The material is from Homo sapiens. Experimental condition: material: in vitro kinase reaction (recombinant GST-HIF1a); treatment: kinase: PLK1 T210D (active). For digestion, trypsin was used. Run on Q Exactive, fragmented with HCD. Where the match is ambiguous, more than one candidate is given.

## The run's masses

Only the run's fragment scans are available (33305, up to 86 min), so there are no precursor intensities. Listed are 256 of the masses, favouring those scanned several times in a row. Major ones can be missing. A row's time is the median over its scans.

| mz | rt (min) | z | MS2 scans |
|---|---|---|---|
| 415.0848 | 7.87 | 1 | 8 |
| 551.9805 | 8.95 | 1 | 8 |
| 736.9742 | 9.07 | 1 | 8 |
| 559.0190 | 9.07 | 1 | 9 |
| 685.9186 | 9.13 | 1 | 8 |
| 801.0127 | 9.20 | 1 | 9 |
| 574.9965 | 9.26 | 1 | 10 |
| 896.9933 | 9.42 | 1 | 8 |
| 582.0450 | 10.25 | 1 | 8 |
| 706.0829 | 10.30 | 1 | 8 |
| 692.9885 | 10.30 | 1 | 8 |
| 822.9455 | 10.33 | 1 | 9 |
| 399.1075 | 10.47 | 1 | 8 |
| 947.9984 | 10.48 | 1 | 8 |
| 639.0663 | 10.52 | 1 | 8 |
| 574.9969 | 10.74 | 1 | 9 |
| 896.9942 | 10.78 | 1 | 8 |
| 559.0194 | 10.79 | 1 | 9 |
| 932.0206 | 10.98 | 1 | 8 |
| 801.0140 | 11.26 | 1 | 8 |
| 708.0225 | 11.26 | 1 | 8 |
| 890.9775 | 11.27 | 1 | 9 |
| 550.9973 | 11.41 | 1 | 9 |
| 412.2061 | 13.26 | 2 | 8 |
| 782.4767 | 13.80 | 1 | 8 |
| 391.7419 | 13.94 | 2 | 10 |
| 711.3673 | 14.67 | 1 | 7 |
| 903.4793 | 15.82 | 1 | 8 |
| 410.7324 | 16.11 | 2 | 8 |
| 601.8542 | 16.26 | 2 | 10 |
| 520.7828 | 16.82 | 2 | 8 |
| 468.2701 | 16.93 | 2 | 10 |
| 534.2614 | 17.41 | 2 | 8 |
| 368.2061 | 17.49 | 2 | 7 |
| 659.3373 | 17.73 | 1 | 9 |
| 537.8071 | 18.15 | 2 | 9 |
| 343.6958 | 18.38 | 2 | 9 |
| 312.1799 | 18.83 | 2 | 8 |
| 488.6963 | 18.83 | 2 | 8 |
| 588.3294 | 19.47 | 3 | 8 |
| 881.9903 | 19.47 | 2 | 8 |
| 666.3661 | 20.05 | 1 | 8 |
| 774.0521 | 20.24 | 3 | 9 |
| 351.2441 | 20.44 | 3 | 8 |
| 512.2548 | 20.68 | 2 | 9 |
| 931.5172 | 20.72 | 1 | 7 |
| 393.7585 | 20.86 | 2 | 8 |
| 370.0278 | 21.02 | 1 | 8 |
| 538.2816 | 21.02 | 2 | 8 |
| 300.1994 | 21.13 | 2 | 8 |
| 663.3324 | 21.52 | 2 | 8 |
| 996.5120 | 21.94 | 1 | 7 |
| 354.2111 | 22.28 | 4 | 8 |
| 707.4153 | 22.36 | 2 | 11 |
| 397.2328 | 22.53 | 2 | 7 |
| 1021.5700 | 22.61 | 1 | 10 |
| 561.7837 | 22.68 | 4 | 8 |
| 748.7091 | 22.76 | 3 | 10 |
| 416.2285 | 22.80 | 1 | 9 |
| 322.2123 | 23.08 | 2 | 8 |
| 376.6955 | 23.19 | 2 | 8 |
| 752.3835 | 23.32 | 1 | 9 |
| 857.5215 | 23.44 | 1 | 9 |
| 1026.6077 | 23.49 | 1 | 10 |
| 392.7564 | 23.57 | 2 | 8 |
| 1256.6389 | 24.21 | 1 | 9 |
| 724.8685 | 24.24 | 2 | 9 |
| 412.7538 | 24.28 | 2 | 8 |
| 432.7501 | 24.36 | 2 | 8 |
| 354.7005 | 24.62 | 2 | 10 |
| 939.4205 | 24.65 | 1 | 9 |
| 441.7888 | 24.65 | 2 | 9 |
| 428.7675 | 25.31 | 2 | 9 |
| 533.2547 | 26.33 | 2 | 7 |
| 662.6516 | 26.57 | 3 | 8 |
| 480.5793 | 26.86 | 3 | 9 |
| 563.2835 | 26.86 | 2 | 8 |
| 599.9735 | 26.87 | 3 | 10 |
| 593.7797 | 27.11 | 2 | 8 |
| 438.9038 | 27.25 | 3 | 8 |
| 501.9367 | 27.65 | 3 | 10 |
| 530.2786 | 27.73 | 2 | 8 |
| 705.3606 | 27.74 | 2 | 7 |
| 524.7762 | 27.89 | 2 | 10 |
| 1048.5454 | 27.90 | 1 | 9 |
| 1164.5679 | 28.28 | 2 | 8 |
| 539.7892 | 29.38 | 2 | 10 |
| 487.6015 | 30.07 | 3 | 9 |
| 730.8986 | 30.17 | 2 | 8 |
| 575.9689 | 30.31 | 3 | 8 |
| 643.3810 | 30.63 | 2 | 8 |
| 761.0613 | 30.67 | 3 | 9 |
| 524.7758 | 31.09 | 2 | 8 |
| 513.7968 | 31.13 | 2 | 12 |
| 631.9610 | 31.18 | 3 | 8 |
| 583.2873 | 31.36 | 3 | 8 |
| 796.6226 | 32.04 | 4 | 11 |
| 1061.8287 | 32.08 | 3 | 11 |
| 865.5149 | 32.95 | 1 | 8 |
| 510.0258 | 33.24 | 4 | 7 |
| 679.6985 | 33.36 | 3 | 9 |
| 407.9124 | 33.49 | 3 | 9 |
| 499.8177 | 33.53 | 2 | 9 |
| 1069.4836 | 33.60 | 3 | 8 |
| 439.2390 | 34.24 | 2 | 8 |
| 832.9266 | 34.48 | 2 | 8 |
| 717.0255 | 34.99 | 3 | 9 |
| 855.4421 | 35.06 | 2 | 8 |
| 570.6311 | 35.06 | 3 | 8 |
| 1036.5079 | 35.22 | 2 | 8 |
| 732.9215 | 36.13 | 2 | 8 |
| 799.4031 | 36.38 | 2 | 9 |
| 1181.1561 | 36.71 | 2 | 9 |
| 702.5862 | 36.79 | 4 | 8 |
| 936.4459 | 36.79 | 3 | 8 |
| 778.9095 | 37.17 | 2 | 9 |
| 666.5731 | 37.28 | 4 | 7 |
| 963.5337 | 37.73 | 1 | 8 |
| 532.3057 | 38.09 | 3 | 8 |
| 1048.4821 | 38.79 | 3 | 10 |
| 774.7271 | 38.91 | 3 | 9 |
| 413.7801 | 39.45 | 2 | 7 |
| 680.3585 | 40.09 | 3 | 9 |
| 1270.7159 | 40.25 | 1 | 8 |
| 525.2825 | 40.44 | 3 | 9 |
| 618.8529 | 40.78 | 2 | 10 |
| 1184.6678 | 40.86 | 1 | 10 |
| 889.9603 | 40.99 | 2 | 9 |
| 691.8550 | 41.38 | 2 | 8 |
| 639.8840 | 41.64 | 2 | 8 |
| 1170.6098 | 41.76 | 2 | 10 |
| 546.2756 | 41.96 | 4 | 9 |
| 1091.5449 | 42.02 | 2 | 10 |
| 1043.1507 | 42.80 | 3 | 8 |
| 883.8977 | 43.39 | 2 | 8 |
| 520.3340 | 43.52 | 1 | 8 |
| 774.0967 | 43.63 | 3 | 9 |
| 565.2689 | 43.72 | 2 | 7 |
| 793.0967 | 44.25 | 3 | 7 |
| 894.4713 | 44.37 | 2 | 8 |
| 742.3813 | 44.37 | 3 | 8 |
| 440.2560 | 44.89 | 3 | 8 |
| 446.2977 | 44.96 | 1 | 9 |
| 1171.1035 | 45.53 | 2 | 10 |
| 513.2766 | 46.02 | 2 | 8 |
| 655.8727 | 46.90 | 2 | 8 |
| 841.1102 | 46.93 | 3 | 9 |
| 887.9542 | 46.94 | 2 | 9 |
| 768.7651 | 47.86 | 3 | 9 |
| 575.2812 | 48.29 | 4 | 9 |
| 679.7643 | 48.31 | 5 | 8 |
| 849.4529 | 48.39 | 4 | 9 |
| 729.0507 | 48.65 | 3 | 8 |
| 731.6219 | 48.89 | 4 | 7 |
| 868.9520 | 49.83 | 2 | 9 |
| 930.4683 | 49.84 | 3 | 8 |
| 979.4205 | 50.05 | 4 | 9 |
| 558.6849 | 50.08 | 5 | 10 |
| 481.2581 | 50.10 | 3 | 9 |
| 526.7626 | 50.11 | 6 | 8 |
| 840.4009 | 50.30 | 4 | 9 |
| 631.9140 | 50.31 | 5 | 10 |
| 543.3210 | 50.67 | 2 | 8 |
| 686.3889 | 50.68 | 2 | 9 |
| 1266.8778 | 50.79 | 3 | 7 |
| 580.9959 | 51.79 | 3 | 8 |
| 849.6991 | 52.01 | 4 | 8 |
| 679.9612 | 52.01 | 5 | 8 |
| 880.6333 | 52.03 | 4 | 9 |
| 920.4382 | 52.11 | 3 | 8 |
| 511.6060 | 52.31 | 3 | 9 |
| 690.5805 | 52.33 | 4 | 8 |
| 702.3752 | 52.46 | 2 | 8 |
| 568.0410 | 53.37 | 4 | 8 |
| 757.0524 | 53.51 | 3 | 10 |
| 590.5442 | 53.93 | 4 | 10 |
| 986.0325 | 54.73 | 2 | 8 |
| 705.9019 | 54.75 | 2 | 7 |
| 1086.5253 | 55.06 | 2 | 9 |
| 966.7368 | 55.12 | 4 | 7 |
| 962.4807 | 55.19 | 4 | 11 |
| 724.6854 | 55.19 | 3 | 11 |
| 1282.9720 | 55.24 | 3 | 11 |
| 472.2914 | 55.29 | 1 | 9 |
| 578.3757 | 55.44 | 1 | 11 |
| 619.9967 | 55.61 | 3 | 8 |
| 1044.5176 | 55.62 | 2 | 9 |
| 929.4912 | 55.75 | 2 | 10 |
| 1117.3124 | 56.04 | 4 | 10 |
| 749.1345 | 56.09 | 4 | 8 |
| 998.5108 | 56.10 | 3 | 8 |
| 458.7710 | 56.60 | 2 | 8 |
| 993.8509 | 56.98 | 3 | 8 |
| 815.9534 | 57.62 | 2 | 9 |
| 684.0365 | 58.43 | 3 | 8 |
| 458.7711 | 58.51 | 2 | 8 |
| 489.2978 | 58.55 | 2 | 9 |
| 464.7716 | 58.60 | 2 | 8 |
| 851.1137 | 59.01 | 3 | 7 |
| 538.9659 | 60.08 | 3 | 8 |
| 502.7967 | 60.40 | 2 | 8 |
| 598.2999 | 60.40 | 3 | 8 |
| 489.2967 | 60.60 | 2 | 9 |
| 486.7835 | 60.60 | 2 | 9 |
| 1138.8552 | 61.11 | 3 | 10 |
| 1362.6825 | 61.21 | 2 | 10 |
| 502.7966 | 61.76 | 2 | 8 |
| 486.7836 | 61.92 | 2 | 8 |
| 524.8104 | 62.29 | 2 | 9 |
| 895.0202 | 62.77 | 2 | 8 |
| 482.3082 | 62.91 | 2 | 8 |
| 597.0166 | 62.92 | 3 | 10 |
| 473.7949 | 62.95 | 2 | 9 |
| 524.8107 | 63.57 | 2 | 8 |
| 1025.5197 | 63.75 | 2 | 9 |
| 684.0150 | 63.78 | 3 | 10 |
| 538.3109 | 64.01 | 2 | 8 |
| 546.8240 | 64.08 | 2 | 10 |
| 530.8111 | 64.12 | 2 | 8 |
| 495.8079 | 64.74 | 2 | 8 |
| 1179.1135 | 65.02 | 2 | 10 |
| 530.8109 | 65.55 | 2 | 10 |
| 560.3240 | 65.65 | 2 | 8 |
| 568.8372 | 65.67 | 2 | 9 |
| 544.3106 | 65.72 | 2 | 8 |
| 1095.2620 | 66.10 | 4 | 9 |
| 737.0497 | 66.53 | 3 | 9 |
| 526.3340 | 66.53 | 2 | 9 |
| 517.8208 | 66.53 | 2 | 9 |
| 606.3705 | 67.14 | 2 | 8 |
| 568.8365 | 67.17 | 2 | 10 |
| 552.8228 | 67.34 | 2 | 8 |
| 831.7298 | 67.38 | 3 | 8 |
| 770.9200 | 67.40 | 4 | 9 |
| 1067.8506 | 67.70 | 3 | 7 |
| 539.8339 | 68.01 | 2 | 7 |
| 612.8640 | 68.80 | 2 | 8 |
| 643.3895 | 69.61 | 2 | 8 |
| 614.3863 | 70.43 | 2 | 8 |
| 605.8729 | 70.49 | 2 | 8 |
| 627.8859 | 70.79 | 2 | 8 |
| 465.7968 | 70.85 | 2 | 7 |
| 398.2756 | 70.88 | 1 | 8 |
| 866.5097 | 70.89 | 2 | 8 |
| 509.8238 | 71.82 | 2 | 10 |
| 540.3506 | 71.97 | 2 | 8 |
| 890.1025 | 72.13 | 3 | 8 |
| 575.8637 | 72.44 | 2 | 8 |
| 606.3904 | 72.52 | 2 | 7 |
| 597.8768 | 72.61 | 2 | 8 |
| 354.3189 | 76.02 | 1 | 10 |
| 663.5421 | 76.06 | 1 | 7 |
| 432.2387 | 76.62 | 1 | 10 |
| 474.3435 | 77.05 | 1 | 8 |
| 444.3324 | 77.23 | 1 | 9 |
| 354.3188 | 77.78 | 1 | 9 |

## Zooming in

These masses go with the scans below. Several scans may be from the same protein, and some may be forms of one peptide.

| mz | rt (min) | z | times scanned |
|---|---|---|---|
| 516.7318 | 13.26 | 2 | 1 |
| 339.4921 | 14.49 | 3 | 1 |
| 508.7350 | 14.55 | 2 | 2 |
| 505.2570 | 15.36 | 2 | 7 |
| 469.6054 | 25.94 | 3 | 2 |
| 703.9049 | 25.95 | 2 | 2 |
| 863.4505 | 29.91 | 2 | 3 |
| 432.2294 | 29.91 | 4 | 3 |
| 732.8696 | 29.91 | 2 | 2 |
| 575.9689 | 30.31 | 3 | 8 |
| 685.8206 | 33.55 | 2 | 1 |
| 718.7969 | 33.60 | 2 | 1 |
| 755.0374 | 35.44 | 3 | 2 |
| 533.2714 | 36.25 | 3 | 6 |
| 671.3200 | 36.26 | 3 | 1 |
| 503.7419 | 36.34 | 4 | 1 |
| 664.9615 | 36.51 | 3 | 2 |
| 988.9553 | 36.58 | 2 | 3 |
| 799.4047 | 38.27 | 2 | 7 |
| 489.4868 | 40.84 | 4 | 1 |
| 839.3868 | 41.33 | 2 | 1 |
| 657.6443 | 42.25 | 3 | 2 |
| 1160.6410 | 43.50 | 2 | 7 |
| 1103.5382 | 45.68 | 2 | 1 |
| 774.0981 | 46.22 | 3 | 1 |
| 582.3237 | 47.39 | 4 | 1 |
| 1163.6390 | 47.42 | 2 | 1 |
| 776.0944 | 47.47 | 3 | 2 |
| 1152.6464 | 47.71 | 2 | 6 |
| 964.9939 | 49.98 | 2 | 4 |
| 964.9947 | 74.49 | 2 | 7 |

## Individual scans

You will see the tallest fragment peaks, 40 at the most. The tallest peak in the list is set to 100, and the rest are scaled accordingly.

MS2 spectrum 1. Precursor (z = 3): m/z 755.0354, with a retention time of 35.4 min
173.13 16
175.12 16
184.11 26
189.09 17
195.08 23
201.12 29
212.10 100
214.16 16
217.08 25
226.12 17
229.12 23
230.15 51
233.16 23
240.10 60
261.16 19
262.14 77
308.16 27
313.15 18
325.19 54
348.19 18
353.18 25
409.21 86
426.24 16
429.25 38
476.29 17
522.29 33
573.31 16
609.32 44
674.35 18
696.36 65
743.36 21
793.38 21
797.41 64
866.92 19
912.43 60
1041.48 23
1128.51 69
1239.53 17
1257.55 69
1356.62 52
Match: M[Carbamidomethyl]TQLFTKVESEDTSSLFDK (prob. 0.30) or [Carbamidomethyl]-MTQLFTKVESEDTSSLFDK (prob. 0.20) or something unlisted (prob. 0.50)
Fragment assignments under the best match: 173.13 -> internal SL-28; 189.09 -> internal TS; 201.12 -> internal SL; 217.08 -> internal ES; 229.12 -> internal VE; 230.15 -> internal TK; 233.16 -> internal LF-28; 261.16 -> internal LF; 262.14 -> y2; 348.19 -> internal SLF; 409.21 -> y3; 476.29 -> internal FTKV; 522.29 -> y4; 609.32 -> y5; 696.36 -> y6; 793.38 -> y14^2+; 797.41 -> y7; 866.92 -> y15^2+; 912.43 -> y8; 1041.48 -> y9; 1128.51 -> y10; 1239.53 -> y11-18; 1257.55 -> y11; 1356.62 -> y12

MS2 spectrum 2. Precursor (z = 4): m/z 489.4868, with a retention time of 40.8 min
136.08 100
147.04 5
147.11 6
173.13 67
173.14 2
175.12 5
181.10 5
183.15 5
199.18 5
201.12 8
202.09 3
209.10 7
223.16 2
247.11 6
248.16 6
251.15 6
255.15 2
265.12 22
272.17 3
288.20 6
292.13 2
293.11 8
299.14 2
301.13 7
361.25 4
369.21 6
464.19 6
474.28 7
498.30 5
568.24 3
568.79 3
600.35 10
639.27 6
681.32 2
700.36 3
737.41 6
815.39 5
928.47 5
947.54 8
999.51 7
Match: SIYEYYHALDSDHLTK (prob. 0.99)
Fragment assignments: 136.08 -> immonium Y; 147.11 -> y1; 173.13 -> a2; 201.12 -> b2; 209.10 -> internal HA; 223.16 -> internal HL-28; 248.16 -> y2; 251.15 -> internal HL; 265.12 -> internal YE-28; 293.11 -> internal YE; 301.13 -> internal YH; 361.25 -> y3; 464.19 -> internal YYH; 498.30 -> y4; 568.79 -> y10^2+; 700.36 -> y6; 815.39 -> y7; 928.47 -> y8; 999.51 -> y9

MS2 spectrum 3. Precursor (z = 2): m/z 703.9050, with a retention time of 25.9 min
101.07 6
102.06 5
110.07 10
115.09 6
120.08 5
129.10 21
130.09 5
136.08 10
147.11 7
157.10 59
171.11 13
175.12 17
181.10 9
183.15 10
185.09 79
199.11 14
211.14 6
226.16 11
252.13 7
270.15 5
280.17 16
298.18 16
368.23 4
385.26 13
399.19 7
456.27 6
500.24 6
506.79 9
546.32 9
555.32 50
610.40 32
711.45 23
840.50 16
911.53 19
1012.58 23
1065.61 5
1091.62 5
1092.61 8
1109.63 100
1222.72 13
Match: SPLPTAETPKPLR (prob. 0.99)
Fragment assignments: 102.06 -> immonium E; 157.10 -> a2; 171.11 -> internal PT-28; 175.12 -> y1; 181.10 -> internal PT-18; 183.15 -> internal PL-28; 185.09 -> b2; 199.11 -> internal PT; 211.14 -> internal PL; 226.16 -> internal PK; 252.13 -> internal PTA-18; 270.15 -> internal PTA; 280.17 -> b3-18; 298.18 -> b3; 368.23 -> y3-17; 385.26 -> y3; 399.19 -> internal PTAE; 456.27 -> y8^2+; 500.24 -> internal PTAET; 506.79 -> y9^2+; 546.32 -> y10-18^2+; 555.32 -> y10^2+; 610.40 -> y5; 711.45 -> y6; 840.50 -> y7; 911.53 -> y8; 1012.58 -> y9; 1091.62 -> y10-18; 1092.61 -> y10-17; 1109.63 -> y10; 1222.72 -> y11

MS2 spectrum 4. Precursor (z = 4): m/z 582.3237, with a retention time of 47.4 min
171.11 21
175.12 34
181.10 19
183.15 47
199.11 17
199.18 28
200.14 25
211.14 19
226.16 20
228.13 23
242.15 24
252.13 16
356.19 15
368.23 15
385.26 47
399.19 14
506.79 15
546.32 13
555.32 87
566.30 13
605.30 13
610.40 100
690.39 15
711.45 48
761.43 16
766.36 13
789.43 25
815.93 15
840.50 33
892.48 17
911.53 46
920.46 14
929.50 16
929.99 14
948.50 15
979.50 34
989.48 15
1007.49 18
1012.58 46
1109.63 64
Match: no peptide assigned

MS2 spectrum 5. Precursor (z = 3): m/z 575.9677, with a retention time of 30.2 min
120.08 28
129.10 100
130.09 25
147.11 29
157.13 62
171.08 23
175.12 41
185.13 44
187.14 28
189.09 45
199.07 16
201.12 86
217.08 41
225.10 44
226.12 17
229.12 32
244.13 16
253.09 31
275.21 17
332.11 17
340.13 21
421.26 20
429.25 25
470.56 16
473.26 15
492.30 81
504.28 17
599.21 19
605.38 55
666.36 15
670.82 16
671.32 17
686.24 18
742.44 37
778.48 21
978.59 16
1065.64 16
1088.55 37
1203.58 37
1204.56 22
Match: VESEDTSSLFDKLKK (prob. 0.90)
Fragment assignments: 120.08 -> immonium F; 129.10 -> y1-18; 130.09 -> y1-17; 147.11 -> y1; 201.12 -> a2; 229.12 -> b2; 275.21 -> y2; 332.11 -> internal SED; 504.28 -> internal LFDK; 778.48 -> y6; 978.59 -> y8; 1065.64 -> y9
Probably co-isolated: ALLSHDSGSDHLAFVR (3+, m/z 575.63): 175.12 -> y1; 185.13 -> b2; 421.26 -> y3; 492.30 -> y4; 605.38 -> y5; 742.44 -> y6; 1088.55 -> y10; 1203.58 -> y11

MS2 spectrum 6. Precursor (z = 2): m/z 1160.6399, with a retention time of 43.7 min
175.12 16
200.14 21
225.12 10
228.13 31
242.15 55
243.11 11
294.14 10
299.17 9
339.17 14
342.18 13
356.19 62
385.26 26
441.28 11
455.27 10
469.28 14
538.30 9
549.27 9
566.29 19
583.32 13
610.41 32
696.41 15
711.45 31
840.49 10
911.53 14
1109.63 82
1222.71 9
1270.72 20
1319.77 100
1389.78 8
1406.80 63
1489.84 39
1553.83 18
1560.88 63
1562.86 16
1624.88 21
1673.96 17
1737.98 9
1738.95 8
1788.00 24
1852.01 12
Compared with scan 3, this peptide measures about 913.47 Da heavier. Recurring here: scan 3's y1, y3, y5, y6, y7, y8, y10 and y11.
Match: LQNINLAM[Oxidation]SPLPTAETPKPLR (prob. 0.99)
Fragment assignments: 175.12 -> y1; 200.14 -> internal NI-28; 225.12 -> b2-17; 228.13 -> internal NI; 242.15 -> b2; 243.11 -> internal QN; 299.17 -> internal NLA; 339.17 -> b3-17; 342.18 -> internal NIN; 356.19 -> b3; 385.26 -> y3; 441.28 -> a4; 455.27 -> internal NINL; 469.28 -> b4; 566.29 -> b5-17; 583.32 -> b5; 610.41 -> y5; 696.41 -> b6; 711.45 -> y6; 840.49 -> y7; 911.53 -> y8; 1109.63 -> y10; 1222.71 -> y11; 1319.77 -> y12; 1389.78 -> y13-17; 1406.80 -> y13; 1489.84 -> y14-64; 1553.83 -> y14; 1560.88 -> y15-64; 1624.88 -> y15; 1673.96 -> y16-64; 1788.00 -> y17-64; 1852.01 -> y17

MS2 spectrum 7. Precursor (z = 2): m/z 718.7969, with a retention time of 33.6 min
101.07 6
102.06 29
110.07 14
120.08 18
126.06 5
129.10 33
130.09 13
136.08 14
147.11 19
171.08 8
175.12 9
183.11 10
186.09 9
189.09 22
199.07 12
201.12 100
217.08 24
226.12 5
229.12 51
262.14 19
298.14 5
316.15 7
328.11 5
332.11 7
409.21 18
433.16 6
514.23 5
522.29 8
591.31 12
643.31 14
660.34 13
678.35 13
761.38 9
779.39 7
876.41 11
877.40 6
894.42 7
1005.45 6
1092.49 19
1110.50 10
Match: VESEDTSS[Phospho]LFDK (prob. 0.85) or VESEDTS[Phospho]SLFDK (prob. 0.15)
Fragment assignments under the best match: 102.06 -> immonium E; 120.08 -> immonium F; 129.10 -> y1-18; 130.09 -> y1-17; 147.11 -> y1; 171.08 -> internal TS-18; 189.09 -> internal TS; 199.07 -> internal ES-18; 201.12 -> a2; 217.08 -> internal ES; 229.12 -> b2; 262.14 -> y2; 298.14 -> b3-18; 316.15 -> b3; 332.11 -> internal SED; 409.21 -> y3; 433.16 -> internal SEDT; 522.29 -> y4; 591.31 -> y5-98; 678.35 -> y6-98; 779.39 -> y7-98; 894.42 -> y8-98; 1110.50 -> y10-98

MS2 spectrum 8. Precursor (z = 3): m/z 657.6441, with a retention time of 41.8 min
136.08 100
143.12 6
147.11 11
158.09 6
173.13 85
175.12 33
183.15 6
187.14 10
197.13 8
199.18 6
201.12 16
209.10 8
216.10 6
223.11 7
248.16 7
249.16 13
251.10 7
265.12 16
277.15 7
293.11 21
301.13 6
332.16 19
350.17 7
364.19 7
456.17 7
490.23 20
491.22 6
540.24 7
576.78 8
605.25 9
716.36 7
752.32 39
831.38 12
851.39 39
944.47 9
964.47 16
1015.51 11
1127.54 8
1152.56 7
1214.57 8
Compared with scan 2, this peptide measures about 15.99 Da heavier. Recurring here: scan 2's b2, y1 and y2. Shifted by that mass, divided by the ion's charge: scan 2's y6 to 716.36, y7 to 831.38, y8 to 944.47, y9 to 1015.51, y10^2+ to 576.78.
Match: SIYEYYHALDSDH[Oxidation]LTK (prob. 0.70) or something unlisted (prob. 0.30)
Fragment assignments: 136.08 -> immonium Y; 147.11 -> y1; 173.13 -> a2; 201.12 -> b2; 209.10 -> internal HA; 248.16 -> y2; 249.16 -> internal IY-28; 265.12 -> internal YE-28; 277.15 -> internal IY; 293.11 -> internal YE; 301.13 -> internal YH; 350.17 -> y6-17^2+; 364.19 -> b3; 456.17 -> internal YEY; 576.78 -> y10^2+; 716.36 -> y6; 831.38 -> y7; 944.47 -> y8; 1015.51 -> y9; 1152.56 -> y10

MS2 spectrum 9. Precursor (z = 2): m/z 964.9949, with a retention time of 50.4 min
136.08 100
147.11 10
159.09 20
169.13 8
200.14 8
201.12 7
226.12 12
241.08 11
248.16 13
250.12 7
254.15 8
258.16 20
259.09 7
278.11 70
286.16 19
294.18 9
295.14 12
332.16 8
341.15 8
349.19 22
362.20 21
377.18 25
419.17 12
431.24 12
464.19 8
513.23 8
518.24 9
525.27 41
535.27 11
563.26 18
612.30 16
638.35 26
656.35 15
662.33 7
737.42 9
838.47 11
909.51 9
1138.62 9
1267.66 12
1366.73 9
Match: GGYVWVETQATVIYNTK (prob. 0.99)
Fragment assignments: 136.08 -> immonium Y; 147.11 -> y1; 159.09 -> immonium W; 201.12 -> internal TV; 248.16 -> y2; 250.12 -> a3; 258.16 -> internal VW-28; 278.11 -> b3; 286.16 -> internal VW; 349.19 -> a4; 362.20 -> y3; 377.18 -> b4; 525.27 -> y4; 535.27 -> a5; 563.26 -> b5; 638.35 -> y5; 662.33 -> b6; 737.42 -> y6; 838.47 -> y7; 909.51 -> y8; 1138.62 -> y10; 1267.66 -> y11; 1366.73 -> y12

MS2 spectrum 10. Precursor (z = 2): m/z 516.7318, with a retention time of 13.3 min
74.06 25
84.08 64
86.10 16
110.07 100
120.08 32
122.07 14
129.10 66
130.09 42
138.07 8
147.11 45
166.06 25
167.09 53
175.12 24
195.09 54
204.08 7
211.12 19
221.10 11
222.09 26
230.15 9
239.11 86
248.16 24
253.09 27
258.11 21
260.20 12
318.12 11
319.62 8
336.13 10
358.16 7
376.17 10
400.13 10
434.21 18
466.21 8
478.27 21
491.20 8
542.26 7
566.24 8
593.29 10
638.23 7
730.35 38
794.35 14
Match: THHDM[Oxidation]FTK (prob. 0.99)
Fragment assignments: 74.06 -> a1; 84.08 -> immonium K-17; 110.07 -> immonium H; 120.08 -> immonium F; 129.10 -> y1-18; 130.09 -> y1-17; 147.11 -> y1; 211.12 -> a2; 221.10 -> b2-18; 230.15 -> y2-18; 239.11 -> b2; 248.16 -> y2; 253.09 -> internal HD; 319.62 -> b5^2+; 358.16 -> b3-18; 376.17 -> b3; 400.13 -> internal HDM[Oxidation]; 434.21 -> y7-64^2+; 466.21 -> y7^2+; 478.27 -> y4-64; 491.20 -> b4; 542.26 -> y4; 593.29 -> y5-64; 638.23 -> b5; 730.35 -> y6-64; 794.35 -> y6

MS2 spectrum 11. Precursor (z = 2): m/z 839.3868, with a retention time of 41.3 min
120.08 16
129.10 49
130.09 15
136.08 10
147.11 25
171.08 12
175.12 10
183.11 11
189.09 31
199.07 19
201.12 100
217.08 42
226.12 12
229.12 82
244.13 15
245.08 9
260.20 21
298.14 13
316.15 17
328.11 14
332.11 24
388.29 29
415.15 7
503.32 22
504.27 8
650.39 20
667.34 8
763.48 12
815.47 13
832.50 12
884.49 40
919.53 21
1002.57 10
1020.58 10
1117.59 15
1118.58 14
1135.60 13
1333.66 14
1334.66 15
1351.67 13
Against scan 7, this peptide measures about 241.18 Da heavier. The peaks in common include that scan's b2, b3 and y1. Moved by the same mass: that scan's y2 to 503.32 (y4 here), y3 to 650.39 (y5 here), y4 to 763.48 (y6 here).
Match: VESEDTSS[Phospho]LFDKLK (prob. 0.80) or VESEDTS[Phospho]SLFDKLK (prob. 0.15)
Fragment assignments under the best match: 120.08 -> immonium F; 129.10 -> y1-18; 130.09 -> y1-17; 147.11 -> y1; 171.08 -> internal TS-18; 189.09 -> internal TS; 199.07 -> internal ES-18; 201.12 -> a2; 217.08 -> internal ES; 229.12 -> b2; 244.13 -> internal DK; 245.08 -> internal ED; 260.20 -> y2; 298.14 -> b3-18; 316.15 -> b3; 332.11 -> internal SED; 388.29 -> y3; 503.32 -> y4; 650.39 -> y5; 763.48 -> y6; 832.50 -> y7-98; 919.53 -> y8-98; 1020.58 -> y9-98; 1135.60 -> y10-98; 1351.67 -> y12-98

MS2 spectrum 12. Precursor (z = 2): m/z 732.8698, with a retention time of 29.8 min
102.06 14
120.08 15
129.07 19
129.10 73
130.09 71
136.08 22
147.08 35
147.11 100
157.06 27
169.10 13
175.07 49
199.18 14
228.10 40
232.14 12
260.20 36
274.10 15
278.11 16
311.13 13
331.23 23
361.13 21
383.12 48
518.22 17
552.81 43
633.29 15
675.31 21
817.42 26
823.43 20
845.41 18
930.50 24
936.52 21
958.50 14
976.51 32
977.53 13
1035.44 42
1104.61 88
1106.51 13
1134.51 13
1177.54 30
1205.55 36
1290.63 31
Match: SSADPALNQEVALK plus a sodium ion in place of a proton (+21.982 Da), site not determined (prob. 0.90)
Fragment assignments: 129.10 -> y1-18; 130.09 -> y1-17; 147.08 -> a2; 147.11 -> y1; 157.06 -> b2-18; 169.10 -> internal PA; 175.07 -> b2; 228.10 -> b3-18; 260.20 -> y2; 274.10 -> internal SAD; 331.23 -> y3; 361.13 -> b4; 552.81 -> y10^2+; 675.31 -> internal PALNQE[Cation:Na]; 823.43 -> y7; 936.52 -> y8; 1035.44 -> b10; 1104.61 -> y10; 1106.51 -> a11; 1134.51 -> b11; 1177.54 -> a12; 1205.55 -> b12

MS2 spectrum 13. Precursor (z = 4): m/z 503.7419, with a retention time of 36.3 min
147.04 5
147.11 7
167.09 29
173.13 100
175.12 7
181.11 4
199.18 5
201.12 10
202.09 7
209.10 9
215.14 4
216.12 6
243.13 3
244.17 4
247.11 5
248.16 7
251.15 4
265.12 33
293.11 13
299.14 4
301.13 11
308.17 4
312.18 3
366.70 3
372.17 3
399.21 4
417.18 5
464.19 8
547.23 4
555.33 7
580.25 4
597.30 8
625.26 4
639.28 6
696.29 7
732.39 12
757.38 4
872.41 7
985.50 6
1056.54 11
Relative to scan 2, the neutral mass is about 57.02 Da heavier. Shared peaks include scan 2's b2, y1 and y2. Shifted by that mass: scan 2's y4 to 555.33, y6 to 757.38, y7 to 872.41, y8 to 985.50, y9 to 1056.54.
Match: SIYEYYHALDSDH[Carbamidomethyl]LTK (prob. 0.70) or something unlisted (prob. 0.30)
Fragment assignments: 147.11 -> y1; 173.13 -> a2; 181.11 -> internal HA-28; 201.12 -> b2; 209.10 -> internal HA; 215.14 -> internal LT; 248.16 -> y2; 265.12 -> internal YE-28; 293.11 -> internal YE; 301.13 -> internal YH; 308.17 -> internal H[Carbamidomethyl]L; 372.17 -> internal YHA; 464.19 -> internal YYH; 555.33 -> y4; 597.30 -> y10^2+; 757.38 -> y6; 872.41 -> y7; 985.50 -> y8; 1056.54 -> y9

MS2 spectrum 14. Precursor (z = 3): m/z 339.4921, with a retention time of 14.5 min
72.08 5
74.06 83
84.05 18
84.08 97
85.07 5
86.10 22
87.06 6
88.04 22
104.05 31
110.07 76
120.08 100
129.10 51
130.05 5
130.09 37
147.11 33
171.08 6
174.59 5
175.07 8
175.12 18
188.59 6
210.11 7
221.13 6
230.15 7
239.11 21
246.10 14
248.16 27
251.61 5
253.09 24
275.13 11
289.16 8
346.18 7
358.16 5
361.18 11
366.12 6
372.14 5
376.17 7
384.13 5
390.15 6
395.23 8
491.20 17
Against scan 10, the neutral mass is about 15.99 Da lighter. The peaks in common include that scan's b2, b3, b4, y1 and y2.
Match: THHDMFTK (prob. 0.99)
Fragment assignments: 74.06 -> y1^2+; 84.08 -> immonium K-17; 88.04 -> immonium D; 104.05 -> immonium M; 110.07 -> immonium H; 120.08 -> immonium F; 129.10 -> y1-18; 130.09 -> y1-17; 147.11 -> y1; 188.59 -> b3^2+; 230.15 -> y2-18; 239.11 -> b2; 246.10 -> b4^2+; 248.16 -> y2; 253.09 -> internal HD; 275.13 -> internal HH; 358.16 -> b3-18; 376.17 -> b3; 384.13 -> internal HDM; 390.15 -> internal HHD; 395.23 -> y3; 491.20 -> b4

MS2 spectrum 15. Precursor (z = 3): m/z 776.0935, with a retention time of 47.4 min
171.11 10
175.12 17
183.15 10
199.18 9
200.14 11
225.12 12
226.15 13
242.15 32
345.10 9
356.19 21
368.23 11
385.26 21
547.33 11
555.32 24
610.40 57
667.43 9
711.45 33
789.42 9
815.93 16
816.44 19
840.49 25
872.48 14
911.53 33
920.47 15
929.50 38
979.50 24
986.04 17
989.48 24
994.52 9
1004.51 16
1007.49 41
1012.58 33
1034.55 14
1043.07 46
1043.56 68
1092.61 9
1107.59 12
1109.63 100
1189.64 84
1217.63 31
Match: none found

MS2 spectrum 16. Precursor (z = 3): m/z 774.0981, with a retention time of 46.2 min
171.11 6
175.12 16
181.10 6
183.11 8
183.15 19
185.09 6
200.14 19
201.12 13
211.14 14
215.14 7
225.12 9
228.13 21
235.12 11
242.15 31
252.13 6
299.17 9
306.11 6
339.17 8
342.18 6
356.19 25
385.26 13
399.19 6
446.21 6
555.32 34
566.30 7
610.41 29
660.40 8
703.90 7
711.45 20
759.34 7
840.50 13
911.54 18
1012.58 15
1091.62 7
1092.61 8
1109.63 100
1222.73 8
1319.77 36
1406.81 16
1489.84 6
The same neutral mass as scan 6, in a different charge state, but 3 min later. The peaks in common include scan 6's y5, y6, y7, y8, y10, y11, y12 and y13.
Match: LQNINLAM[Oxidation]SPLPTAETPKPLR (prob. 0.99)
Fragment assignments: 175.12 -> y1; 183.15 -> internal PL-28; 185.09 -> internal SP; 200.14 -> internal NI-28; 211.14 -> internal PL; 225.12 -> b2-17; 228.13 -> internal NI; 242.15 -> b2; 299.17 -> internal NLA; 306.11 -> internal AM[Oxidation]S; 339.17 -> b3-17; 342.18 -> internal NIN; 356.19 -> b3; 385.26 -> y3; 399.19 -> internal PTAE; 446.21 -> internal NLAM[Oxidation]; 555.32 -> y10^2+; 566.30 -> b5-17; 610.41 -> y5; 703.90 -> y13^2+; 711.45 -> y6; 840.50 -> y7; 911.54 -> y8; 1012.58 -> y9; 1091.62 -> y10-18; 1092.61 -> y10-17; 1109.63 -> y10; 1222.73 -> y11; 1319.77 -> y12; 1406.81 -> y13; 1489.84 -> y14-64

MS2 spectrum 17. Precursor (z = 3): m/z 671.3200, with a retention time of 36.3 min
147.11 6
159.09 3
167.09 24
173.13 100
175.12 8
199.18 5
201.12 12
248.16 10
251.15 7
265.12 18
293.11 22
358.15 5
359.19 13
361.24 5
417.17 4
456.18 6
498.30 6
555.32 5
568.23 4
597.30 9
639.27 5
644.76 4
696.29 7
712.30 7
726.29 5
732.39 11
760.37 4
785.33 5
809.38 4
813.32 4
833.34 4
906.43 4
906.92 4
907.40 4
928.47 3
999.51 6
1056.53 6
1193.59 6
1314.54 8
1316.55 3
Against scan 2, the neutral mass is about 57.02 Da heavier. Recurring here: that scan's b2, y1, y2, y3, y4, y8 and y9. Moved by the same mass, divided by the ion's charge: scan 2's y10^2+ to 597.30.
Match: SIYEYYH[Carbamidomethyl]ALDSDHLTK (prob. 0.70) or something unlisted (prob. 0.30)
Fragment assignments: 147.11 -> y1; 173.13 -> a2; 201.12 -> b2; 248.16 -> y2; 251.15 -> internal HL; 265.12 -> internal YE-28; 293.11 -> internal YE; 358.15 -> internal YH[Carbamidomethyl]; 361.24 -> y3; 456.18 -> internal YEY; 498.30 -> y4; 597.30 -> y10^2+; 760.37 -> y12^2+; 928.47 -> y8; 999.51 -> y9; 1193.59 -> y10

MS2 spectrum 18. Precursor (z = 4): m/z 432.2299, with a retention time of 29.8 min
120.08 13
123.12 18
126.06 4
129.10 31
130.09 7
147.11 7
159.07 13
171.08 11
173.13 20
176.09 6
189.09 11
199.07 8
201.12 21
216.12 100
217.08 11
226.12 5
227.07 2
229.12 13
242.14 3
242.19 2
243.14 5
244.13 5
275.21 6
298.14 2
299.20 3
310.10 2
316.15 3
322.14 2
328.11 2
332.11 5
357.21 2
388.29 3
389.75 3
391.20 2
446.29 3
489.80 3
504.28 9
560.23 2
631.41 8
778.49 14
The same neutral mass as scan 5, at another charge and at about the same time. The peaks in common include that scan's b2, y1, y2 and y6.
Match: VESEDTSSLFDKLKK (prob. 0.99)
Fragment assignments: 120.08 -> immonium F; 129.10 -> y1-18; 130.09 -> y1-17; 147.11 -> y1; 201.12 -> a2; 229.12 -> b2; 275.21 -> y2; 298.14 -> b3-18; 316.15 -> b3; 332.11 -> internal SED; 357.21 -> internal DKL; 388.29 -> y3; 389.75 -> y6^2+; 391.20 -> internal FDK; 446.29 -> y7^2+; 489.80 -> y8^2+; 504.28 -> internal LFDK; 560.23 -> b5; 631.41 -> y5; 778.49 -> y6

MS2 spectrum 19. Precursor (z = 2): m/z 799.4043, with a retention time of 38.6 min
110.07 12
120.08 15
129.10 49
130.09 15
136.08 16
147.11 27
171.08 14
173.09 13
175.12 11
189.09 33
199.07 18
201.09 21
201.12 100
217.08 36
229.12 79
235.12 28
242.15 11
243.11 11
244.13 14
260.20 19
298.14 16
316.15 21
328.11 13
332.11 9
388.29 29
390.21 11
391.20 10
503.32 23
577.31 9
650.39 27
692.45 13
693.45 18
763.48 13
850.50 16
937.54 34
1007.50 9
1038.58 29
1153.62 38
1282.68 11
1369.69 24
Against scan 5, the neutral mass is about 128.09 Da lighter. Recurring here: scan 5's b2 and y1. Moved by the same mass: that scan's y6 to 650.39 (y5 here), y8 to 850.50 (y7 here), y9 to 937.54 (y8 here).
Match: VESEDTSSLFDKLK (prob. 0.99)
Fragment assignments: 120.08 -> immonium F; 129.10 -> y1-18; 130.09 -> y1-17; 147.11 -> y1; 171.08 -> internal TS-18; 189.09 -> internal TS; 199.07 -> internal ES-18; 201.12 -> a2; 217.08 -> internal ES; 229.12 -> b2; 244.13 -> internal DK; 260.20 -> y2; 298.14 -> b3-18; 316.15 -> b3; 332.11 -> internal SED; 388.29 -> y3; 391.20 -> internal FDK; 503.32 -> y4; 577.31 -> y10^2+; 650.39 -> y5; 763.48 -> y6; 850.50 -> y7; 937.54 -> y8; 1038.58 -> y9; 1153.62 -> y10; 1369.69 -> y12

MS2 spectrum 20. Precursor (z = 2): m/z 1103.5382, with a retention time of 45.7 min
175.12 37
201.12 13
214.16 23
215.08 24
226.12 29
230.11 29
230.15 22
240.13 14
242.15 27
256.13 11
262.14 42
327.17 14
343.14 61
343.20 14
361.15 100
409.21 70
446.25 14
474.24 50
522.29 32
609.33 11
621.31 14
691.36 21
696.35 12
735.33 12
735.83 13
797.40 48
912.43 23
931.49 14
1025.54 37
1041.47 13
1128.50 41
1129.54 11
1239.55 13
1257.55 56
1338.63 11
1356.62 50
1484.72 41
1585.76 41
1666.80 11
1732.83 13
Compared with scan 7, the neutral mass is about 769.48 Da heavier. Shared peaks include scan 7's y2, y3 and y4.
Match: MTQLFTKVESEDTSSLFDK (prob. 0.99)
Fragment assignments: 201.12 -> internal SL; 214.16 -> internal QL-28; 215.08 -> b2-18; 230.11 -> internal TQ; 230.15 -> internal TK; 242.15 -> internal QL; 262.14 -> y2; 343.14 -> b3-18; 343.20 -> internal TQL; 361.15 -> b3; 409.21 -> y3; 446.25 -> a4; 474.24 -> b4; 522.29 -> y4; 609.33 -> y5; 621.31 -> b5; 696.35 -> y6; 797.40 -> y7; 912.43 -> y8; 1041.47 -> y9; 1128.50 -> y10; 1239.55 -> y11-18; 1257.55 -> y11; 1356.62 -> y12; 1484.72 -> y13; 1585.76 -> y14; 1732.83 -> y15

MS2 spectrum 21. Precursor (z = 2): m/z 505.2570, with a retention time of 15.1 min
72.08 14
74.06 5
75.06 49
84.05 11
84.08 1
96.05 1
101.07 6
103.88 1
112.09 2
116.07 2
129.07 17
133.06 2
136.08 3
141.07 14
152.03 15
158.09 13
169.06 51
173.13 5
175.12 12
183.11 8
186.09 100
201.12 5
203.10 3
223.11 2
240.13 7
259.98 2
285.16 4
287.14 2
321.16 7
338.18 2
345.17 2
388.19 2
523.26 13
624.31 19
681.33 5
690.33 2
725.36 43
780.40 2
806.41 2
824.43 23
Match: GQVTTGQYR (prob. 0.99)
Fragment assignments: 72.08 -> immonium V; 74.06 -> immonium T; 84.05 -> immonium Q-17; 101.07 -> immonium Q; 112.09 -> immonium R-17; 136.08 -> immonium Y; 158.09 -> a2; 169.06 -> b2-17; 173.13 -> internal VT-28; 175.12 -> y1; 183.11 -> internal VT-18; 186.09 -> b2; 201.12 -> internal VT; 203.10 -> internal TT; 285.16 -> b3; 287.14 -> internal TGQ; 321.16 -> y2-17; 338.18 -> y2; 523.26 -> y4; 624.31 -> y5; 725.36 -> y6; 806.41 -> y7-18; 824.43 -> y7

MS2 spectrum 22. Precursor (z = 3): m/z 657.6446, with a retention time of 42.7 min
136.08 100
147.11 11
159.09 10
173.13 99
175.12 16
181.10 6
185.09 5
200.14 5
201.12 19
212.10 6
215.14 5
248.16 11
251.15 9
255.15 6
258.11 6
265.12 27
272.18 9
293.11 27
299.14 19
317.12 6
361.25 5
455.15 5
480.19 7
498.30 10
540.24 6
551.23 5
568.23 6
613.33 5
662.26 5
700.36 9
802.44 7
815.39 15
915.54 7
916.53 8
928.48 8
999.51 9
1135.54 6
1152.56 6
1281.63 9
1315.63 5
Compared with scan 2, the neutral mass is about 15.99 Da heavier. Shared peaks include that scan's y1, y2, y3, y4, y6, y7, y8 and y9.
Match: SIYEYYH[Oxidation]ALDSDHLTK (prob. 0.90)
Fragment assignments: 136.08 -> immonium Y; 147.11 -> y1; 173.13 -> a2; 201.12 -> b2; 215.14 -> internal LT; 248.16 -> y2; 251.15 -> internal HL; 265.12 -> internal YE-28; 293.11 -> internal YE; 317.12 -> internal YH[Oxidation]; 361.25 -> y3; 455.15 -> internal DSDH; 480.19 -> internal YYH[Oxidation]; 498.30 -> y4; 551.23 -> internal YYH[Oxidation]A; 613.33 -> y5; 700.36 -> y6; 815.39 -> y7; 928.48 -> y8; 999.51 -> y9; 1135.54 -> y10-17; 1152.56 -> y10; 1315.63 -> y11

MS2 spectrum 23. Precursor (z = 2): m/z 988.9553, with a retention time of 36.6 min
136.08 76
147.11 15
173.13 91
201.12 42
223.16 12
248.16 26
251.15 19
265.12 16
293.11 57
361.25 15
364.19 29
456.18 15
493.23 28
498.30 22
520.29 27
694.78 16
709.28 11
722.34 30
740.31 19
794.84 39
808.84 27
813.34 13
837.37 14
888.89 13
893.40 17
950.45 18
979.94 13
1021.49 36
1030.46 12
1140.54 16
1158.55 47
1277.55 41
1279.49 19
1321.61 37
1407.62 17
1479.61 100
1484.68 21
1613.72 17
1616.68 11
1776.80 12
Relative to scan 2, this peptide measures about 21.98 Da heavier. The peaks in common include scan 2's b2, y1, y2, y3 and y4. Shifted by that mass: scan 2's y7 to 837.37, y8 to 950.45, y9 to 1021.49.
Match: SIYEYYHALDSDHLTK with a sodium ion in place of a proton (+21.982 Da) (unlocalised) (prob. 0.90)
Fragment assignments: 136.08 -> immonium Y; 147.11 -> y1; 173.13 -> a2; 201.12 -> b2; 223.16 -> internal HL-28; 248.16 -> y2; 251.15 -> internal HL; 265.12 -> internal YE-28; 293.11 -> internal YE; 361.25 -> y3; 364.19 -> b3; 456.18 -> internal YEY; 493.23 -> b4; 498.30 -> y4; 740.31 -> b12^2+; 808.84 -> b13^2+; 837.37 -> y7; 888.89 -> y14^2+; 950.45 -> y8; 979.94 -> p-18^2+; 1021.49 -> y9; 1140.54 -> b9; 1158.55 -> y10; 1277.55 -> b10; 1321.61 -> y11; 1479.61 -> b12; 1484.68 -> y12; 1613.72 -> y13

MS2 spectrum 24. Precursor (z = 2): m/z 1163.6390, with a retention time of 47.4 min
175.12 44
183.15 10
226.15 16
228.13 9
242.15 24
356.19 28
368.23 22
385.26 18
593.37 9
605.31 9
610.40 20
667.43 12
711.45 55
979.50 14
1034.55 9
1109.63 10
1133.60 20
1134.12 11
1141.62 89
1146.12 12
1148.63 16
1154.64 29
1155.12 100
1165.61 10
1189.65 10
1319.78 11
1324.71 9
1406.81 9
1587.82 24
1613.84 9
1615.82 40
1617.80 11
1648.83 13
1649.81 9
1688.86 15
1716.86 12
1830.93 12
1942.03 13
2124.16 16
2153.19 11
Match: unidentified

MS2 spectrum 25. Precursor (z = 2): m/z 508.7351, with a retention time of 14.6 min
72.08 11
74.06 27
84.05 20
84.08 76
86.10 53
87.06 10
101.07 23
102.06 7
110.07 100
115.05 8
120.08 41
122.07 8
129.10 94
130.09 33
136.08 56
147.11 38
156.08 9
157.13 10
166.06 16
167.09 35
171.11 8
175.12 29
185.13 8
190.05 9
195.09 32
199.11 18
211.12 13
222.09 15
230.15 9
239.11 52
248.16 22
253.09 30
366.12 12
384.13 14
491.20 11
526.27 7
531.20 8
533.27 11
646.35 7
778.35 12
Same neutral mass as scan 14, at another charge and at about the same time. The peaks in common include that scan's b2, b4, y1 and y2.
Match: THHDMFTK (prob. 0.99)
Fragment assignments: 74.06 -> a1; 84.08 -> immonium K-17; 110.07 -> immonium H; 120.08 -> immonium F; 129.10 -> y1-18; 130.09 -> y1-17; 147.11 -> y1; 211.12 -> a2; 230.15 -> y2-18; 239.11 -> b2; 248.16 -> y2; 384.13 -> internal HDM; 491.20 -> b4; 526.27 -> y4; 531.20 -> internal HDMF; 778.35 -> y6

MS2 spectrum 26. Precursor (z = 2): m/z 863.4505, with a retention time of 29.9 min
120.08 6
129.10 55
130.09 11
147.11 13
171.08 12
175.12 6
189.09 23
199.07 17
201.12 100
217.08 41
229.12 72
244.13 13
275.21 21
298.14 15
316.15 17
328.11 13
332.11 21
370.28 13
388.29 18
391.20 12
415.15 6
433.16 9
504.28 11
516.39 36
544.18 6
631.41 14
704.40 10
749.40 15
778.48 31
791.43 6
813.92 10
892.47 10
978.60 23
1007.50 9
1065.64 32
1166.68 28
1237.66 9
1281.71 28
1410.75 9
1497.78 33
Same neutral mass as scan 18, in a different charge state and at about the same time. Shared peaks include scan 18's b2, b3, y1, y2, y3, y5 and y6.
Match: VESEDTSSLFDKLKK (prob. 0.99)
Fragment assignments: 120.08 -> immonium F; 129.10 -> y1-18; 130.09 -> y1-17; 147.11 -> y1; 171.08 -> internal TS-18; 189.09 -> internal TS; 199.07 -> internal ES-18; 201.12 -> a2; 217.08 -> internal ES; 229.12 -> b2; 244.13 -> internal DK; 275.21 -> y2; 298.14 -> b3-18; 316.15 -> b3; 332.11 -> internal SED; 370.28 -> y3-18; 388.29 -> y3; 391.20 -> internal FDK; 433.16 -> internal SEDT; 504.28 -> internal LFDK; 516.39 -> y4; 631.41 -> y5; 749.40 -> y13^2+; 778.48 -> y6; 813.92 -> y14^2+; 978.60 -> y8; 1065.64 -> y9; 1166.68 -> y10; 1281.71 -> y11; 1410.75 -> y12; 1497.78 -> y13

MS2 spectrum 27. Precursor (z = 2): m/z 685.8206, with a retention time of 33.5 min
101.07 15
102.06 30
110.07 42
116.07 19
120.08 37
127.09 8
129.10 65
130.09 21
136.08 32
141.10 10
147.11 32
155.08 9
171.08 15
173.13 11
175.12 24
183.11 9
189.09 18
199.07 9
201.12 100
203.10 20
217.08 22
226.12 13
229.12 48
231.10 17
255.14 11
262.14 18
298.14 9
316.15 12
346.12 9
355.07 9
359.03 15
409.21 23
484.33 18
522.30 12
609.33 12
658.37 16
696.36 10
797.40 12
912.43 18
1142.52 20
Against scan 7, the neutral mass is about 65.95 Da lighter. The peaks in common include that scan's b2, b3, y1, y2, y3 and y4.
Match: VESE[Methyl]DTSSLFDK (prob. 0.90)
Fragment assignments: 102.06 -> immonium E; 120.08 -> immonium F; 129.10 -> y1-18; 130.09 -> y1-17; 147.11 -> y1; 171.08 -> internal TS-18; 189.09 -> internal TS; 199.07 -> internal ES-18; 201.12 -> a2; 203.10 -> internal SE[Methyl]-28; 217.08 -> internal ES; 229.12 -> b2; 231.10 -> internal SE[Methyl]; 262.14 -> y2; 298.14 -> b3-18; 316.15 -> b3; 346.12 -> internal SE[Methyl]D; 409.21 -> y3; 522.30 -> y4; 609.33 -> y5; 696.36 -> y6; 797.40 -> y7; 912.43 -> y8; 1142.52 -> y10

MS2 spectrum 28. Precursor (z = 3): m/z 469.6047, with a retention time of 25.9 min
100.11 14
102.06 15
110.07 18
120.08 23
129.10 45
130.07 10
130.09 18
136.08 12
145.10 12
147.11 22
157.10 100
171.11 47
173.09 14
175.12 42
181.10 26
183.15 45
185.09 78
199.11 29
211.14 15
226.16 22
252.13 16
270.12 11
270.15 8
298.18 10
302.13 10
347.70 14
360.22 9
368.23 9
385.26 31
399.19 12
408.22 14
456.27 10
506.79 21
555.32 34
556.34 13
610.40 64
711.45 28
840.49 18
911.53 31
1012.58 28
Same neutral mass as scan 3, at another charge and at about the same time. Shared peaks include that scan's y5, y6, y7, y8, y8^2+, y9, y9^2+ and y10^2+.
Match: SPLPTAETPKPLR (prob. 0.99)
Fragment assignments: 102.06 -> immonium E; 145.10 -> internal TA-28; 157.10 -> a2; 171.11 -> internal PT-28; 173.09 -> internal TA; 175.12 -> y1; 181.10 -> internal PT-18; 183.15 -> internal PL-28; 185.09 -> b2; 199.11 -> internal PT; 211.14 -> internal PL; 226.16 -> internal PK; 252.13 -> internal PTA-18; 270.15 -> internal PTA; 298.18 -> b3; 302.13 -> internal TAE; 368.23 -> y3-17; 385.26 -> y3; 399.19 -> internal PTAE; 456.27 -> y8^2+; 506.79 -> y9^2+; 555.32 -> y10^2+; 610.40 -> y5; 711.45 -> y6; 840.49 -> y7; 911.53 -> y8; 1012.58 -> y9

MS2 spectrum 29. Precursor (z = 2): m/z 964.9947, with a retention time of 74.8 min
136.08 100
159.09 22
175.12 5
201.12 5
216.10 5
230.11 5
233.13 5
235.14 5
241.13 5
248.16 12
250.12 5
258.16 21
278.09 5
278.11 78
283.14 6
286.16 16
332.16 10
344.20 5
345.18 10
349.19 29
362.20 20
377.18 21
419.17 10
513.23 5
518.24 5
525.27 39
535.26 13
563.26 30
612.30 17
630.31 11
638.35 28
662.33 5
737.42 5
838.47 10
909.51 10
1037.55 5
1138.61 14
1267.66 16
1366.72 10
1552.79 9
Same precursor as scan 9, but 24 min later. The peaks in common include scan 9's y4, y5, y6, y7, y8, y10, y11 and y12.
Match: GGYVWVETQATVIYNTK (prob. 0.99)
Fragment assignments: 136.08 -> immonium Y; 159.09 -> immonium W; 201.12 -> internal TV; 216.10 -> internal NT; 230.11 -> internal TQ; 248.16 -> y2; 250.12 -> a3; 258.16 -> internal VW-28; 278.11 -> b3; 286.16 -> internal VW; 344.20 -> y3-18; 345.18 -> y3-17; 349.19 -> a4; 362.20 -> y3; 377.18 -> b4; 525.27 -> y4; 535.26 -> a5; 563.26 -> b5; 638.35 -> y5; 662.33 -> b6; 737.42 -> y6; 838.47 -> y7; 909.51 -> y8; 1037.55 -> y9; 1138.61 -> y10; 1267.66 -> y11; 1366.72 -> y12; 1552.79 -> y13

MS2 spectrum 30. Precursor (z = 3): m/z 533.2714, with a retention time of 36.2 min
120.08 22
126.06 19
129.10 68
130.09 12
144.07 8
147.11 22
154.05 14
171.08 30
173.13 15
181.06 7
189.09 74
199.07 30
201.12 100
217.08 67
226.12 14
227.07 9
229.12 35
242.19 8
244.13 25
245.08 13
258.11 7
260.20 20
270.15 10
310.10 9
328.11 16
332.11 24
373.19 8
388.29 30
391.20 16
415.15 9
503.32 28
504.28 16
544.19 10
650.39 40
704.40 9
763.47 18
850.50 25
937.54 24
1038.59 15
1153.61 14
Same neutral mass as scan 19, in a different charge state, but 2 min earlier. Shared peaks include scan 19's y3, y4, y5, y6, y7, y8, y9 and y10.
Match: VESEDTSSLFDKLK (prob. 0.99)
Fragment assignments: 120.08 -> immonium F; 129.10 -> y1-18; 130.09 -> y1-17; 147.11 -> y1; 171.08 -> internal TS-18; 189.09 -> internal TS; 199.07 -> internal ES-18; 201.12 -> a2; 217.08 -> internal ES; 227.07 -> internal ED-18; 229.12 -> b2; 242.19 -> y2-18; 244.13 -> internal DK; 245.08 -> internal ED; 260.20 -> y2; 332.11 -> internal SED; 388.29 -> y3; 391.20 -> internal FDK; 503.32 -> y4; 650.39 -> y5; 763.47 -> y6; 850.50 -> y7; 937.54 -> y8; 1038.59 -> y9; 1153.61 -> y10

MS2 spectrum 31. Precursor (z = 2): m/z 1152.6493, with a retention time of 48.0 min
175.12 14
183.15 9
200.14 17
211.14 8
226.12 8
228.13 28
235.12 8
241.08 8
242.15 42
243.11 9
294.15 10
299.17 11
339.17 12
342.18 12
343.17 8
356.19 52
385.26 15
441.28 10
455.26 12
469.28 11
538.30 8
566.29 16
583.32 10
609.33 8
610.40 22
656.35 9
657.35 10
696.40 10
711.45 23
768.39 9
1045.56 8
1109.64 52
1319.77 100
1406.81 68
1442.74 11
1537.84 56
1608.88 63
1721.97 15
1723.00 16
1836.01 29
Against scan 6, the neutral mass is about 15.98 Da lighter. Recurring here: scan 6's b6, y1, y3, y5, y6, y10, y12 and y13. Moved by the same mass: scan 6's y14 to 1537.84, y15 to 1608.88, y17 to 1836.01.
Match: LQNINLAMSPLPTAETPKPLR (prob. 0.99)
Fragment assignments: 175.12 -> y1; 183.15 -> internal PL-28; 200.14 -> internal NI-28; 211.14 -> internal PL; 228.13 -> internal NI; 242.15 -> b2; 243.11 -> internal QN; 299.17 -> internal NLA; 339.17 -> b3-17; 342.18 -> internal NIN; 356.19 -> b3; 385.26 -> y3; 441.28 -> a4; 455.26 -> internal NINL; 469.28 -> b4; 566.29 -> b5-17; 583.32 -> b5; 609.33 -> internal PLPTAE; 610.40 -> y5; 696.40 -> b6; 711.45 -> y6; 1109.64 -> y10; 1319.77 -> y12; 1406.81 -> y13; 1537.84 -> y14; 1608.88 -> y15; 1721.97 -> y16; 1836.01 -> y17

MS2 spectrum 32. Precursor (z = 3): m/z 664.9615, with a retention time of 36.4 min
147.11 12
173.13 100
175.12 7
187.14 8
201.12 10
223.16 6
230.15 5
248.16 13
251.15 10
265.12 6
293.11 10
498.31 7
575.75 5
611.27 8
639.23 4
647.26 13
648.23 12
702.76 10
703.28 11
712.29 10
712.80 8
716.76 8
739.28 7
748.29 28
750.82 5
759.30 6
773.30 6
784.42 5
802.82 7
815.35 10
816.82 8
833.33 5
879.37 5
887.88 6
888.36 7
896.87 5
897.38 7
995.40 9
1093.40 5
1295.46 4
Match: SIYEYYHALDSDHLTK and a calcium ion in place of two protons (+37.947 Da), position not fixed by the fragments (prob. 0.40) or something unlisted (prob. 0.60)
Fragment assignments: 147.11 -> y1; 173.13 -> a2; 201.12 -> b2; 223.16 -> internal HL-28; 230.15 -> y2-18; 248.16 -> y2; 251.15 -> internal HL; 498.31 -> y4; 647.26 -> b10^2+; 739.28 -> b12-18^2+; 748.29 -> b12^2+; 815.35 -> y13^2+; 816.82 -> b13^2+; 887.88 -> y14-18^2+; 888.36 -> y14-17^2+; 896.87 -> y14^2+; 897.38 -> y14^2+ isotope

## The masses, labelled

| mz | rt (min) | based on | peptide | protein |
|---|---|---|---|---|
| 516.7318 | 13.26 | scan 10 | THHDM[Oxidation]FTK | HIF1A |
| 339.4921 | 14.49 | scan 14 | THHDMFTK | HIF1A |
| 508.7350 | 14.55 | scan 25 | THHDMFTK | HIF1A |
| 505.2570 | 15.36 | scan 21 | GQVTTGQYR | HIF1A |
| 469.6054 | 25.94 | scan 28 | SPLPTAETPKPLR | HIF1A |
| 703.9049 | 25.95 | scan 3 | SPLPTAETPKPLR | HIF1A |
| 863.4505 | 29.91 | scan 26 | VESEDTSSLFDKLKK | HIF1A |
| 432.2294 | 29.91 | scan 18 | VESEDTSSLFDKLKK | HIF1A |
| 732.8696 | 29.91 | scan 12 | SSADPALNQEVALK with a sodium ion in place of a proton (+21.982 Da); the site is not settled | HIF1A |
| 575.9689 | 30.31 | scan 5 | VESEDTSSLFDKLKK | HIF1A |
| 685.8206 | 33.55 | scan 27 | VESE[Methyl]DTSSLFDK | HIF1A |
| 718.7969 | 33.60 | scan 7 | VESEDTSS[Phospho]LFDK (site uncertain) | HIF1A |
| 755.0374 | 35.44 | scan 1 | M[Carbamidomethyl]TQLFTKVESEDTSSLFDK (only a guess) | HIF1A, if the peptide is right |
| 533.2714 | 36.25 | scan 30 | VESEDTSSLFDKLK | HIF1A |
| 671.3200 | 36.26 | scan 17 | SIYEYYH[Carbamidomethyl]ALDSDHLTK (uncertain) | HIF1A, if the peptide is right |
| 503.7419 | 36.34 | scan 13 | SIYEYYHALDSDH[Carbamidomethyl]LTK (uncertain) | HIF1A, if the peptide is right |
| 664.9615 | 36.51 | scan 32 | SIYEYYHALDSDHLTK plus a calcium ion in place of two protons (+37.947 Da), site not determined (only a guess) | HIF1A, if the peptide is right |
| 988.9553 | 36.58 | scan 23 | SIYEYYHALDSDHLTK with a sodium ion in place of a proton (+21.982 Da) (unlocalised) | HIF1A |
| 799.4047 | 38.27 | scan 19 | VESEDTSSLFDKLK | HIF1A |
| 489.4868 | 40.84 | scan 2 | SIYEYYHALDSDHLTK | HIF1A |
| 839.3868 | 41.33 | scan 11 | VESEDTSS[Phospho]LFDKLK (site uncertain) | HIF1A |
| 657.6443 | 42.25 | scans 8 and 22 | SIYEYYH[Oxidation]ALDSDHLTK | HIF1A |
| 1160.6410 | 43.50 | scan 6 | LQNINLAM[Oxidation]SPLPTAETPKPLR | HIF1A |
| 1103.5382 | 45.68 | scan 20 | MTQLFTKVESEDTSSLFDK | HIF1A |
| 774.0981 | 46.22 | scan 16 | LQNINLAM[Oxidation]SPLPTAETPKPLR | HIF1A |
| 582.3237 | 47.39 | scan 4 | unassigned | - |
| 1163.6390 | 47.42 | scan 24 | unassigned | - |
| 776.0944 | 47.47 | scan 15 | unassigned | - |
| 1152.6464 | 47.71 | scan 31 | LQNINLAMSPLPTAETPKPLR | HIF1A |
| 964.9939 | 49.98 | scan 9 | GGYVWVETQATVIYNTK | HIF1A |
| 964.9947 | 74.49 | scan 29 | GGYVWVETQATVIYNTK | HIF1A |

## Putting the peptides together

- Scans 2, 3, 5, 6, 7, 9, 10, 11, 12, 14, 16, 18, 19, 20, 21, 22, 23, 25, 26, 27, 28, 29, 30 and 31: 11 peptides of Hypoxia-inducible factor 1-alpha (HIF1A, Q16665). These scans cover residues 274-306, 312-328, 371-392 and 443-477 of its 826 residues. Scans 1, 8, 13, 17 and 32 may belong here too.